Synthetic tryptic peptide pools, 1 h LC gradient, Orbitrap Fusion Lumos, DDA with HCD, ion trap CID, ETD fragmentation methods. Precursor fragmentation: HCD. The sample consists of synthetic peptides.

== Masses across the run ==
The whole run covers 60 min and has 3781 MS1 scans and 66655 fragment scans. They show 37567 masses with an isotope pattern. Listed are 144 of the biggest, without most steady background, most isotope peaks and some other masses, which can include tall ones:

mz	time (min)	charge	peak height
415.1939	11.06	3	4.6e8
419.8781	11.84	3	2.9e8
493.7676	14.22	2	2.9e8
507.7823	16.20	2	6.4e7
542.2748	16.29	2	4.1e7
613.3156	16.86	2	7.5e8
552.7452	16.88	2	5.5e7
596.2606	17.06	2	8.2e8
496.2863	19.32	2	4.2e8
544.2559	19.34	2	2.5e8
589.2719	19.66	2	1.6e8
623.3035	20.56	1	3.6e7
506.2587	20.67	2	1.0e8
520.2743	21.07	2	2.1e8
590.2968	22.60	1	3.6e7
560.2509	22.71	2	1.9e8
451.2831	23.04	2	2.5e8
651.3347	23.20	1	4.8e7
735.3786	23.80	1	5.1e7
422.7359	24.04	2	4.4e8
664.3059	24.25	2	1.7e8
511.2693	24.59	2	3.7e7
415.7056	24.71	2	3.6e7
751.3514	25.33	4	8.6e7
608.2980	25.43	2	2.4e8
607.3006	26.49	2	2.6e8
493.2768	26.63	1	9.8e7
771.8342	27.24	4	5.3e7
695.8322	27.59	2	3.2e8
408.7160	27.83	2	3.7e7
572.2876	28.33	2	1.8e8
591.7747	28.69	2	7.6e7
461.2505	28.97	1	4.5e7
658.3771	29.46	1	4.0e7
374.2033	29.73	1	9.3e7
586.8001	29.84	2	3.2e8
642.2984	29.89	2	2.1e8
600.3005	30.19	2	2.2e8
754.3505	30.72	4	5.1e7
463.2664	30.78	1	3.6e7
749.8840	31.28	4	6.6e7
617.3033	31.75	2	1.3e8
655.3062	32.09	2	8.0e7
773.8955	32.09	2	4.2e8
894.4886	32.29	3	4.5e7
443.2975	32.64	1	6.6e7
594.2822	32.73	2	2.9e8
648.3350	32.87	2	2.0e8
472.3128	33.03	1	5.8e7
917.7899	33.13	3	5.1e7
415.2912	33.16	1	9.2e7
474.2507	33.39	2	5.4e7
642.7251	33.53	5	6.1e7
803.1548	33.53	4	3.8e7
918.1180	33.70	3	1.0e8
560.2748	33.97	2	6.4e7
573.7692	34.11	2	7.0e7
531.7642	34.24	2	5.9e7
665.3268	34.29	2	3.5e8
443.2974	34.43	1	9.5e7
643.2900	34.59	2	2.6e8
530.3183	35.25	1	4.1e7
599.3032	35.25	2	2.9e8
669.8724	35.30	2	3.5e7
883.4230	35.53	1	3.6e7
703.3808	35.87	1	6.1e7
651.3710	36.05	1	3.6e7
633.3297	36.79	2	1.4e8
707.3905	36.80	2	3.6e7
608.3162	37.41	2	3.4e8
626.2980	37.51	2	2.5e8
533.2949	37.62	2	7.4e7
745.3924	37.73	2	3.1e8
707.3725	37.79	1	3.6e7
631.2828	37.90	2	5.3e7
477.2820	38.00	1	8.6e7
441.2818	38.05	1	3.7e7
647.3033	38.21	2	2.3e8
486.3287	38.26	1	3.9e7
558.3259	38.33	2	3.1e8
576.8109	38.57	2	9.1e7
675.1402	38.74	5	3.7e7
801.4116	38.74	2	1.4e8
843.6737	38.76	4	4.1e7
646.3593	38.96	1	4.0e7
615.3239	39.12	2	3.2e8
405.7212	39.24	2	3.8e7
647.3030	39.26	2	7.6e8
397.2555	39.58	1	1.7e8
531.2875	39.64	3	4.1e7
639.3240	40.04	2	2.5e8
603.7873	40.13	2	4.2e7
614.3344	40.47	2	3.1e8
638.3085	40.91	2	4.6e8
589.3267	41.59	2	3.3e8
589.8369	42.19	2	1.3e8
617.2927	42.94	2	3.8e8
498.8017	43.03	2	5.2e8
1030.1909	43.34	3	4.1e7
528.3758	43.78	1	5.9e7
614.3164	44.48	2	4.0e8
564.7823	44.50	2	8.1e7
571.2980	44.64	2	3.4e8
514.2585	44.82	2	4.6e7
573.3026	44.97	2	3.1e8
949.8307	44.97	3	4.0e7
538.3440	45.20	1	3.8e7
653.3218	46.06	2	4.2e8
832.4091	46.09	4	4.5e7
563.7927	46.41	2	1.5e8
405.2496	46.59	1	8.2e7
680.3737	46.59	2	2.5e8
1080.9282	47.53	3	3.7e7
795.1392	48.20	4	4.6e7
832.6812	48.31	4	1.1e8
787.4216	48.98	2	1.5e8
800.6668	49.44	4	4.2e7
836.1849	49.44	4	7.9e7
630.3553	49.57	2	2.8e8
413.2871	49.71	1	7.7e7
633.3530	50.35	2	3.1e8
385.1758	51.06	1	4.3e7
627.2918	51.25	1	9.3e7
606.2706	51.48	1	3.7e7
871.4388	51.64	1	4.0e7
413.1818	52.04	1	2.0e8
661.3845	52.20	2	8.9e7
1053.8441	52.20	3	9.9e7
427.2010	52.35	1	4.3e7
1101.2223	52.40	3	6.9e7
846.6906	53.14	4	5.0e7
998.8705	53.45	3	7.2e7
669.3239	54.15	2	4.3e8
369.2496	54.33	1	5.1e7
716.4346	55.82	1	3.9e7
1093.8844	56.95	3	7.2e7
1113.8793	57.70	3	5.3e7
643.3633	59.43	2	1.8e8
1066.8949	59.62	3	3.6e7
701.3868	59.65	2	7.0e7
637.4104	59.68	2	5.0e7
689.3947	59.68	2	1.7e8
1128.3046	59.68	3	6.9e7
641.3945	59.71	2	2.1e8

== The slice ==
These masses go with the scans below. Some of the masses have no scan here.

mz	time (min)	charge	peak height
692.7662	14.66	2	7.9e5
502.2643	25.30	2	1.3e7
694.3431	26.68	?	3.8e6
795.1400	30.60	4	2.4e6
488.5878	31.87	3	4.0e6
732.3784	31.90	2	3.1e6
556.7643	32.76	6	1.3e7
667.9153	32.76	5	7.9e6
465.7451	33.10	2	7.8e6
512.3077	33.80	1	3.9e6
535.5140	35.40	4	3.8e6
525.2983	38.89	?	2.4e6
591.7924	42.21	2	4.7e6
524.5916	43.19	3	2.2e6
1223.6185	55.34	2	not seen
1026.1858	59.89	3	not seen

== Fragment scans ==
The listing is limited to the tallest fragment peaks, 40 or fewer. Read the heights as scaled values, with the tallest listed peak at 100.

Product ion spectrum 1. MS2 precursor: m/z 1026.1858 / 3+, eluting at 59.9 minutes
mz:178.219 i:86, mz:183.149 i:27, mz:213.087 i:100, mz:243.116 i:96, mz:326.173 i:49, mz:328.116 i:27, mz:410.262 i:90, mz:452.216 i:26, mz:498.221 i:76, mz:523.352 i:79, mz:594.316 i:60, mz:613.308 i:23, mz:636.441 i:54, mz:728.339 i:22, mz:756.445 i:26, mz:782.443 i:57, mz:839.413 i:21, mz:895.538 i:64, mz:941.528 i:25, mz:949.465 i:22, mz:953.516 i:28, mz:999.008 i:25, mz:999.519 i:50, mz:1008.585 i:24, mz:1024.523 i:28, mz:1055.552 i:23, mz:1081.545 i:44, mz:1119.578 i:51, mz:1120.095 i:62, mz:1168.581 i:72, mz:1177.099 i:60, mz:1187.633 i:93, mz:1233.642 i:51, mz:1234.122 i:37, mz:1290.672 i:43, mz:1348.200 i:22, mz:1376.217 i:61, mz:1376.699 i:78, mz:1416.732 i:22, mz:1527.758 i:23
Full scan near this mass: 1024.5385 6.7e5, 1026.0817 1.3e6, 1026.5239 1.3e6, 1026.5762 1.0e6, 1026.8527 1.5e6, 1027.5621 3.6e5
Assignments: 613.308 is y4, 728.339 is y5 +D, 1024.523 is y8 +PAK, 1081.545 is y9 +G, 1168.581 is y10 +S, 949.465 is y17++, 999.008 is y18++ +V, 1055.552 is y19++ +L, 1119.578 is y20++ +Q, 1177.099 is y21++ +D, 1233.642 is y22++ +L, 1376.217 is y25++ +GDL, 213.087 is b2 +PD, 326.173 is b3 +I, 498.221 is b5 +GD, 839.413 is b8 +LLD, 1290.672 is b12-H2O, 999.519 is y18++ iso1, 1120.095 is y20++ iso1, 1376.699 is y25++ iso1
Best hit: PDIGDLLDQLVEEITGSLSGPAKDFYQR
Confidence in the match: confident

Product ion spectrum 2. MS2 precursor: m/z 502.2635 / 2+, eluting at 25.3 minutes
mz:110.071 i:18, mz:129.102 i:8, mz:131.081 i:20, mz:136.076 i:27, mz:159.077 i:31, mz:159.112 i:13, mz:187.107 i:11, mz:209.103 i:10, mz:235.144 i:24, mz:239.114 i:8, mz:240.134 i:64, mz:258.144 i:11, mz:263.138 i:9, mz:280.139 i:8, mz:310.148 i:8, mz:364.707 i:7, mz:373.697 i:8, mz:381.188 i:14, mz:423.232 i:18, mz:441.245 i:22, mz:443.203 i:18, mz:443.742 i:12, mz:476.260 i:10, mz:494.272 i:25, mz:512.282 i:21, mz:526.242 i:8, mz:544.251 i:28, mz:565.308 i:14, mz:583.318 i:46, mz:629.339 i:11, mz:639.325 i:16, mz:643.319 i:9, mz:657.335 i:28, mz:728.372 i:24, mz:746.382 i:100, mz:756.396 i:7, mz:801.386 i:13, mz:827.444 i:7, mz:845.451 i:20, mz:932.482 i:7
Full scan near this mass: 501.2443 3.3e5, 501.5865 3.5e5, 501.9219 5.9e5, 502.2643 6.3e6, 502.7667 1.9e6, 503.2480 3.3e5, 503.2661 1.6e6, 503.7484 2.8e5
Assignments: 441.245 is y4, 512.282 is y5 +A, 583.318 is y6 +A, 746.382 is y7 +Y, 373.697 is y7++, 845.451 is y8 +V, 423.232 is y8++, 932.482 is y9 +S, 159.077 is b2 +AS, 258.144 is b3 +V, 801.386 is b8, 494.272 is y5-H2O, 565.308 is y6-H2O, 728.372 is y7-H2O, 827.444 is y8-H2O, 240.134 is b3-H2O, 131.081 is a2, 159.112 is int(SV-CO), 187.107 is int(SV), 209.103 is int(AH), 235.144 is int(VY-CO), 239.114 is int(HT), 263.138 is int(VY), 280.139 is int(AAH), 310.148 is int(AHT), 381.188 is int(AAHT), 443.203 is int(YAAH), 110.071 is imm H, 136.076 is imm Y
Best hit: ASVYAAHTLA
Confidence in the match: confident

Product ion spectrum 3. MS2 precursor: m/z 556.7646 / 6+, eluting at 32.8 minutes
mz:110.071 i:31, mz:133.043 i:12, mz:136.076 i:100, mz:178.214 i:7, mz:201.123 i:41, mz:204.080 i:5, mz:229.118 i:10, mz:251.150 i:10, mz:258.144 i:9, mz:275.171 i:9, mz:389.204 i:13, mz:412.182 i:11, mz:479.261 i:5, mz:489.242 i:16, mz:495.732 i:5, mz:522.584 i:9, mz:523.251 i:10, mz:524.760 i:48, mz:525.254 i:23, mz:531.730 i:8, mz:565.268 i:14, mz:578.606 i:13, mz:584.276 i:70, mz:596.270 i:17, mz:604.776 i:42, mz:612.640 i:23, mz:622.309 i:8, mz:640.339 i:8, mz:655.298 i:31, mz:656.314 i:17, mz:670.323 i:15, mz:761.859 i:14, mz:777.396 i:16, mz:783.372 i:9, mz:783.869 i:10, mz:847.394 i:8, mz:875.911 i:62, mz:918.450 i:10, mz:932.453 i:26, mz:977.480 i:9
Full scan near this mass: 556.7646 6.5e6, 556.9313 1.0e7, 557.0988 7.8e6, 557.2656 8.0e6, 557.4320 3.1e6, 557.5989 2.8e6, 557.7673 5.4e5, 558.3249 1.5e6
Assignments: 275.171 is y2 +QK, 640.339 is y5 +DLH, 777.396 is y6 +H, 389.204 is y6++, 977.480 is y8 +AE, 489.242 is y8++, 524.760 is y9++ +A, 604.776 is y10++ +C[Carbamidomethyl], 655.298 is y11++ +T, 229.118 is b2 +DI, 479.261 is b4 +LH, 670.323 is b12++, 783.372 is b14++ +PE, 522.584 is b14+++, 847.394 is b15++ +Q, 565.268 is b15+++, 875.911 is b16++ +G, 584.276 is b16+++, 932.453 is b17++ +L, 258.144 is y2-NH3, 596.270 is y10-NH3++, 201.123 is a2, 251.150 is int(LH), 412.182 is int(PEQG), 110.071 is imm H, 133.043 is imm C(cam), 136.076 is imm Y, 525.254 is y9++ iso1, 783.869 is b14++ iso1
Best hit: DILHLAEHDGTHPEQGLYTC[Carbamidomethyl]AAEHDLHQK
Confidence in the match: confident

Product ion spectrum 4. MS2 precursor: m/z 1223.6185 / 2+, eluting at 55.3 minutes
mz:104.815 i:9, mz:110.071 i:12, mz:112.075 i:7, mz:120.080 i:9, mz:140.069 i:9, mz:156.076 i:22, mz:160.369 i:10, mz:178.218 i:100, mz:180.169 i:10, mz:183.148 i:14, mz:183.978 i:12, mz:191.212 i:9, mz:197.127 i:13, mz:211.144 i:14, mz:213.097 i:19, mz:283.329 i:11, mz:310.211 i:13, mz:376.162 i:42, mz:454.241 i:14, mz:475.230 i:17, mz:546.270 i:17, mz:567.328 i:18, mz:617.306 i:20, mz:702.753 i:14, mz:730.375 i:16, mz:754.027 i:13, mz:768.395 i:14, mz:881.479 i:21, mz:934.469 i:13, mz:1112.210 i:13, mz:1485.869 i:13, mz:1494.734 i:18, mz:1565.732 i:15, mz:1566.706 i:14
Assignments: 156.076 is y1 +H, 213.097 is y2 +G, 376.162 is y3 +Y, 475.230 is y4 +V, 546.270 is y5 +A, 617.306 is y6 +A, 730.375 is y7 +L, 1494.734 is y14, 1565.732 is y15 +A, 211.144 is b2 +LP, 310.211 is b3 +V, 567.328 is b5 +WA, 768.395 is b7 +SN, 881.479 is b8 +I, 183.148 is a2, 197.127 is int(PV), 454.241 is int(PVWA), 110.071 is imm H
Best hit: LPVWASNIASC[Carbamidomethyl]SGPLYLAAVYGH
Confidence in the match: confident

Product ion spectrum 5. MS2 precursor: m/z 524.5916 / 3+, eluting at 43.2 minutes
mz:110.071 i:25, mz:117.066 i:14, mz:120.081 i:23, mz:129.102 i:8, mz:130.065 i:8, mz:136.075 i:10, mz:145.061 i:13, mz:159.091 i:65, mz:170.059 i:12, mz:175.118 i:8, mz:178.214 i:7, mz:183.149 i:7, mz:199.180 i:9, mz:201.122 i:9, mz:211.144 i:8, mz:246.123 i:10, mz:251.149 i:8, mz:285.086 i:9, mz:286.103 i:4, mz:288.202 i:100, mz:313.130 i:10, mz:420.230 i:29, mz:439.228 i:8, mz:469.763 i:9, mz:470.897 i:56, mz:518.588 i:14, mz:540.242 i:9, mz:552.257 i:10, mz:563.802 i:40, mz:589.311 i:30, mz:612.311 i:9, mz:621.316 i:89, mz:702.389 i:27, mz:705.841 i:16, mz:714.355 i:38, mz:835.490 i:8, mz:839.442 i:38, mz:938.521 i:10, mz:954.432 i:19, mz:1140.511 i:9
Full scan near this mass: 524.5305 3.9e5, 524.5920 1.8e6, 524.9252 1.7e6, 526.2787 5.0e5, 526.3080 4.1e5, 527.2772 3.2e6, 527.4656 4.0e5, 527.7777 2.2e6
Assignments: 175.118 is y1 +R, 288.202 is y2 +L, 589.311 is y4 +WD, 702.389 is y5 +I, 839.442 is y6 +H, 420.230 is y6++, 938.521 is y7 +V, 469.763 is y7++, 563.802 is y9++ +ST, 621.316 is y10++ +D, 714.355 is y11++ +W, 145.061 is b2 +GS, 612.311 is y10-H2O++, 705.841 is y11-NH3++, 313.130 is b3-H2O, 117.066 is a2, 518.588 is precursor-H2O+++, 201.122 is int(TV), 251.149 is int(HI), 552.257 is int(HIWD), 110.071 is imm H, 159.091 is imm W
Best hit: GSWDSTVHIWDLR
Confidence in the match: confident

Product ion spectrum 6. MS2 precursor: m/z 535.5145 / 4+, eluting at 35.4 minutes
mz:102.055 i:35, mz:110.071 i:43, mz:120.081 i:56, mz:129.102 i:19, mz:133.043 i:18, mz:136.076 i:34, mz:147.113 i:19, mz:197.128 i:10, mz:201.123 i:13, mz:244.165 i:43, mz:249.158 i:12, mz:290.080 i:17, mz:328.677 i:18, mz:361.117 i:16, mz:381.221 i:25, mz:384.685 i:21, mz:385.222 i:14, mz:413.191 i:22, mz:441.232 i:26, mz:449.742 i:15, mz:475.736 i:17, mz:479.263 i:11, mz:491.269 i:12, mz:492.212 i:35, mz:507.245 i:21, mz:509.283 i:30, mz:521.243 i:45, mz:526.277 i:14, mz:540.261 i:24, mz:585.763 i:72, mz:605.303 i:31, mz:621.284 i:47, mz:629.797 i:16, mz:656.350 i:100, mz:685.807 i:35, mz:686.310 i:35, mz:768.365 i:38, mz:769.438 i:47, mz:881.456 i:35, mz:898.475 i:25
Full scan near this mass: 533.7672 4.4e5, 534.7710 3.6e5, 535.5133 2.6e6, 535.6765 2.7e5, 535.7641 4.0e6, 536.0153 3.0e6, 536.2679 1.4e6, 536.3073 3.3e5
Assignments: 147.113 is y1 +K, 244.165 is y2 +P, 381.221 is y3 +H, 509.283 is y4 +Q, 656.350 is y5 +F, 328.677 is y5++, 769.438 is y6 +L, 385.222 is y6++, 898.475 is y7 +E, 449.742 is y7++, 629.797 is y10++ +C[Carbamidomethyl]EA, 492.212 is b4, 605.303 is b5 +I, 768.365 is b6 +Y, 384.685 is b6++, 881.456 is b7 +I, 441.232 is b7++, 521.243 is b8++ +C[Carbamidomethyl], 585.763 is b9++ +E, 621.284 is b10++ +A, 685.807 is b11++ +E, 129.102 is y1-H2O, 491.269 is y4-H2O, 290.080 is int(C[Carbamidomethyl]E), 361.117 is int(C[Carbamidomethyl]EA), 413.191 is int(FQH), 526.277 is int(LFQH), 102.055 is imm E, 110.071 is imm H, 120.081 is imm F, 133.043 is imm C(cam), 136.076 is imm Y, 686.310 is b11++ iso1
Best hit: PEQHIYIC[Carbamidomethyl]EAELFQHPK
Confidence in the match: confident

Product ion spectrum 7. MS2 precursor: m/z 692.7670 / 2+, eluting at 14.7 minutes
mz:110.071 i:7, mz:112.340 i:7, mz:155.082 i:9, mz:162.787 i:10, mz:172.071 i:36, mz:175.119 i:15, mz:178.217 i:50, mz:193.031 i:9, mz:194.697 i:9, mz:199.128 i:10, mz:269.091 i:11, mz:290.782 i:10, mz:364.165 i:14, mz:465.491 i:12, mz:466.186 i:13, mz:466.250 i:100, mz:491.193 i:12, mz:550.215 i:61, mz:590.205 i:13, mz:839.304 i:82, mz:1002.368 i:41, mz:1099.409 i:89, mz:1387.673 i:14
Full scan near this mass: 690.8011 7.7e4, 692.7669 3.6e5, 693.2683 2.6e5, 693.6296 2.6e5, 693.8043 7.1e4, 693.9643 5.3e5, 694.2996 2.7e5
Assignments: 364.165 is y3 +C[Carbamidomethyl]GK, 839.304 is y7, 1002.368 is y8 +Y, 550.215 is y9++ +P, 172.071 is b2 +GN, 269.091 is b3-NH3
Best hit: GNNPYGC[Carbamidomethyl]EEC[Carbamidomethyl]GK
Confidence in the match: fairly confident

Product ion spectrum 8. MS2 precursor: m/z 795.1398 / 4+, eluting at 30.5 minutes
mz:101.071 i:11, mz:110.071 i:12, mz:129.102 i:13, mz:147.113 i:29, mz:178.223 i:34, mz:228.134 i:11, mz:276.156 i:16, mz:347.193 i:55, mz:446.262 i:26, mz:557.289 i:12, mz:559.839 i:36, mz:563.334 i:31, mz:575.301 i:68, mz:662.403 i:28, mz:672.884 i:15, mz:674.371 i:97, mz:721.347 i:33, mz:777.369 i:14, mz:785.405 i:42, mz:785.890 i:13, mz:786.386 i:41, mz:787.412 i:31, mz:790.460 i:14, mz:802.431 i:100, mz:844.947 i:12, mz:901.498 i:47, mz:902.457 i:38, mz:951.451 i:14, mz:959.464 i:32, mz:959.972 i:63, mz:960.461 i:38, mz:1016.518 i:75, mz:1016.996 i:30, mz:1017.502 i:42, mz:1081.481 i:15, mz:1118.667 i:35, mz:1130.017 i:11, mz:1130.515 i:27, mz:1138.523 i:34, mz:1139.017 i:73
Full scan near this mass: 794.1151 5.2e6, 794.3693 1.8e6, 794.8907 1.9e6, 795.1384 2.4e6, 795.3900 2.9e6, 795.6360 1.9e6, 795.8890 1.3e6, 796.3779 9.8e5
Assignments: 147.113 is y1 +K, 276.156 is y2 +E, 347.193 is y3 +A, 446.262 is y4 +V, 575.301 is y5 +E, 674.371 is y6 +V, 802.431 is y7 +Q, 901.498 is y8 +V, 1016.518 is y9 +D, 563.334 is b5, 662.403 is b6 +V, 790.460 is b7 +Q, 1118.667 is b10 +KLS, 559.839 is b10++, 672.884 is b12++ +PE, 787.412 is b14++ +ND, 959.464 is b17++ +NDD, 1016.996 is b18++ +D, 721.347 is b19+++ +E, 1139.017 is b20++ +D, 129.102 is y1-H2O, 557.289 is y5-H2O, 785.405 is y7-NH3, 1130.017 is b20-H2O++, 228.134 is int(VQ), 101.071 is imm Q, 110.071 is imm H, 959.972 is b17++ iso1, 960.461 is b17++ iso2, 1017.502 is b18++ iso1, 1130.515 is b20-H2O++ iso1
Best hit: LAQHLVQKLSPENDNDDDEDVQVEVAEK
Confidence in the match: fairly confident

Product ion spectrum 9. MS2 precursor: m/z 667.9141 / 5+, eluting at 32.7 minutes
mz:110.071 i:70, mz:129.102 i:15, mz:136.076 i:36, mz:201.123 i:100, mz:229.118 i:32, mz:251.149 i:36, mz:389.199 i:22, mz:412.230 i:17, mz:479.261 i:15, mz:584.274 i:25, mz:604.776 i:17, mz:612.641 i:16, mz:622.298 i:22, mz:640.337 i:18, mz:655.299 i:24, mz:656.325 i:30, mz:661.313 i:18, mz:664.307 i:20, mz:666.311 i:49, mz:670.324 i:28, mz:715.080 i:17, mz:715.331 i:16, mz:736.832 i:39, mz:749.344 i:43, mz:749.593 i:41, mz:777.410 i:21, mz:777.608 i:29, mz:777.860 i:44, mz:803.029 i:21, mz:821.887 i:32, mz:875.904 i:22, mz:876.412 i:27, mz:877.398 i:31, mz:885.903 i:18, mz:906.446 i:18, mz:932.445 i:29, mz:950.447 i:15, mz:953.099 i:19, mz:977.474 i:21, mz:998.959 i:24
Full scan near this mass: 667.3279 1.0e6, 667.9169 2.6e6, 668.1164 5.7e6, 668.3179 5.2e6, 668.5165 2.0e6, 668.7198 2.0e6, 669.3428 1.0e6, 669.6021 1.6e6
The same neutral mass as scan 3, at another charge and at about the same time. Recurring here: that scan's b16+++, b17++, y5, y6, y6++, y8, y10++ and y11++.
Assignments: 412.230 is y3 +HQK, 640.337 is y5 +DL, 777.410 is y6 +H, 389.199 is y6++, 906.446 is y7 +E, 977.474 is y8 +A, 604.776 is y10++ +C[Carbamidomethyl]A, 655.299 is y11++ +T, 736.832 is y12++ +Y, 821.887 is y14++ +GL, 885.903 is y15++ +Q, 950.447 is y16++ +E, 998.959 is y17++ +P, 666.311 is y17+++, 803.029 is y21+++, 953.099 is y25+++, 622.298 is y27^5 +LH, 229.118 is b2 +DI, 479.261 is b4 +LH, 670.324 is b12++, 875.904 is b16++, 584.274 is b16+++, 932.445 is b17++ +L, 129.102 is y1-H2O, 877.398 is y15-NH3++, 661.313 is b12-H2O++, 201.123 is a2, 664.307 is precursor-H2O^5, 251.149 is int(LH), 110.071 is imm H, 136.076 is imm Y, 876.412 is b16++ iso1
Best hit: DILHLAEHDGTHPEQGLYTC[Carbamidomethyl]AAEHDLHQK
Confidence in the match: confident

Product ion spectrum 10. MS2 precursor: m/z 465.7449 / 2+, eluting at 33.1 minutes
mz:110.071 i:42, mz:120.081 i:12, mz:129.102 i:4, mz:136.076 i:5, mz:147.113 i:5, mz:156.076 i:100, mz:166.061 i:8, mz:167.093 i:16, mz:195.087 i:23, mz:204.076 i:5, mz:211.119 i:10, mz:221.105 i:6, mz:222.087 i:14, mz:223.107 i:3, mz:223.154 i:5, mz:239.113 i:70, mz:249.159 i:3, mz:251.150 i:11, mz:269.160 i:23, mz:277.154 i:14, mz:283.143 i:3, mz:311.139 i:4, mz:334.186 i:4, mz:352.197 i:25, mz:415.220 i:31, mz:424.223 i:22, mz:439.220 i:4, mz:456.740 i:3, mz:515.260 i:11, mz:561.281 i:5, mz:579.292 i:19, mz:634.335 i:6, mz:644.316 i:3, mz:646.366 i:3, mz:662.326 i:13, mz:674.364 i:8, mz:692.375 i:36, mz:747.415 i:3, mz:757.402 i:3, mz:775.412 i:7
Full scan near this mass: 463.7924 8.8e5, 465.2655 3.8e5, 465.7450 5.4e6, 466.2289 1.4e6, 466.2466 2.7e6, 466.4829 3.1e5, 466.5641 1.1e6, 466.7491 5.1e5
Assignments: 156.076 is y1 +H, 269.160 is y2 +L, 579.292 is y4 +YF, 692.375 is y5 +L, 415.220 is y6++ +H, 239.113 is b2 +TH, 352.197 is b3 +L, 515.260 is b4 +Y, 662.326 is b5 +F, 775.412 is b6 +L, 251.150 is y2-H2O, 561.281 is y4-H2O, 221.105 is b2-H2O, 334.186 is b3-H2O, 644.316 is b5-H2O, 757.402 is b6-H2O, 211.119 is a2, 634.335 is a5, 747.415 is a6, 456.740 is precursor-H2O++, 249.159 is int(LY-CO), 277.154 is int(LY), 283.143 is int(YF-CO), 311.139 is int(YF), 424.223 is int(LYF), 110.071 is imm H, 120.081 is imm F, 136.076 is imm Y
Best hit: THLYFLH
Confidence in the match: confident

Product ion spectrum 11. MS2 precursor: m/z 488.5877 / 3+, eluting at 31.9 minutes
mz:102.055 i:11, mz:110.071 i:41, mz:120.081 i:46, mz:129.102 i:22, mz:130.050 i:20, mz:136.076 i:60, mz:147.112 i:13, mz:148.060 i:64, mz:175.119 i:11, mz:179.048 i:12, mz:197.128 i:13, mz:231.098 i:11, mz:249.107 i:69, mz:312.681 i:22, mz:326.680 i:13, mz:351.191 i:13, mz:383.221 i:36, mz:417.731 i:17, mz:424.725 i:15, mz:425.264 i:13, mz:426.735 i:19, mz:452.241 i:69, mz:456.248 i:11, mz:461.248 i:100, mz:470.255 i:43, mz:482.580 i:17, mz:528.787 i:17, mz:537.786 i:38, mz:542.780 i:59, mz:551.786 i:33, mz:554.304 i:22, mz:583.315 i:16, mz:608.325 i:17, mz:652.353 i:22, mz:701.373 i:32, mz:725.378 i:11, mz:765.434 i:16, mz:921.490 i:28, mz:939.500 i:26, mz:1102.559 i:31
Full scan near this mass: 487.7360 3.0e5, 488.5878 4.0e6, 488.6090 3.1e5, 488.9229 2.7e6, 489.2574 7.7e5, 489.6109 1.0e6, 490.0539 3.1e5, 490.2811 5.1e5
Assignments: 148.060 is y1 +E, 249.107 is y2 +T, 652.353 is b6, 326.680 is b6++, 765.434 is b7 +L, 383.221 is b7++, 426.735 is b8++ +S, 939.500 is b9 +S, 470.255 is b9++, 1102.559 is b10 +Y, 551.786 is b10++, 608.325 is b11++ +L, 130.050 is y1-H2O, 231.098 is y2-H2O, 417.731 is b8-H2O++, 921.490 is b9-H2O, 461.248 is b9-H2O++, 542.780 is b10-H2O++, 482.580 is precursor-H2O+++, 452.241 is int(ARHS), 102.055 is imm E, 110.071 is imm H, 136.076 is imm Y
Best hit: TARHSVLSSYLTE
Confidence in the match: confident

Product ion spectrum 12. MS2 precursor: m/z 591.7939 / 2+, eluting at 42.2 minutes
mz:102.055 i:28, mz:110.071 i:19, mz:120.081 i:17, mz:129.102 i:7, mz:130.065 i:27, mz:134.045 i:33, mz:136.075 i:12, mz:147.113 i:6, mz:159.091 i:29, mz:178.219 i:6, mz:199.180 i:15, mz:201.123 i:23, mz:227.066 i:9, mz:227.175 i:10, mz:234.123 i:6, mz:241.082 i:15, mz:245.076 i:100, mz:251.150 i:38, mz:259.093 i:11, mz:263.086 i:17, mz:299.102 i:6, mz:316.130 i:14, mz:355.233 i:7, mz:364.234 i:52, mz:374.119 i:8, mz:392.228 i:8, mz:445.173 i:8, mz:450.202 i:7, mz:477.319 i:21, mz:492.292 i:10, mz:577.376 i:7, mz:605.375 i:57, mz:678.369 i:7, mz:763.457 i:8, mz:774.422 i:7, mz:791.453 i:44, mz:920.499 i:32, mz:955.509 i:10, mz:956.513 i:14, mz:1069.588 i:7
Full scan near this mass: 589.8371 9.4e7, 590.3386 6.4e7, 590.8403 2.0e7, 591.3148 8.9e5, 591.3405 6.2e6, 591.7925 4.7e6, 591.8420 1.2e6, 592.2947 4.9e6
Assignments: 134.045 is y1 +D, 263.086 is y2 +E, 251.150 is b2 +LH, 364.234 is b3 +L, 477.319 is b4 +L, 605.375 is b5 +Q, 791.453 is b6 +W, 920.499 is b7 +E, 245.076 is y2-H2O, 374.119 is y3-H2O, 774.422 is b6-NH3, 577.376 is a5, 763.457 is a6, 199.180 is int(LL-CO), 227.175 is int(LL), 241.082 is int(EE-H2O), 259.093 is int(EE), 316.130 is int(WE), 355.233 is int(LLQ), 445.173 is int(WEE), 492.292 is int(HLLQ), 102.055 is imm E, 110.071 is imm H, 159.091 is imm W
Best hit: LHLLQWEED
Confidence in the match: confident

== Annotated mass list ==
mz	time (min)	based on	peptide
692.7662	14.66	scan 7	GNNPYGC[Carbamidomethyl]EEC[Carbamidomethyl]GK
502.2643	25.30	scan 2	ASVYAAHTLA
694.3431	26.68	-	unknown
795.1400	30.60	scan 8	LAQHLVQKLSPENDNDDDEDVQVEVAEK
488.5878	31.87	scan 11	TARHSVLSSYLTE
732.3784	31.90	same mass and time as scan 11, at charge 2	TARHSVLSSYLTE
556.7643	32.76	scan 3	DILHLAEHDGTHPEQGLYTC[Carbamidomethyl]AAEHDLHQK
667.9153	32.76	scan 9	DILHLAEHDGTHPEQGLYTC[Carbamidomethyl]AAEHDLHQK
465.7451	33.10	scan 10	THLYFLH
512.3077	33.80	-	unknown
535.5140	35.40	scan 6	PEQHIYIC[Carbamidomethyl]EAELFQHPK
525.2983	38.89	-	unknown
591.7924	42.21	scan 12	LHLLQWEED
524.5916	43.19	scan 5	GSWDSTVHIWDLR
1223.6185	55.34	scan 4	LPVWASNIASC[Carbamidomethyl]SGPLYLAAVYGH
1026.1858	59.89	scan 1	PDIGDLLDQLVEEITGSLSGPAKDFYQR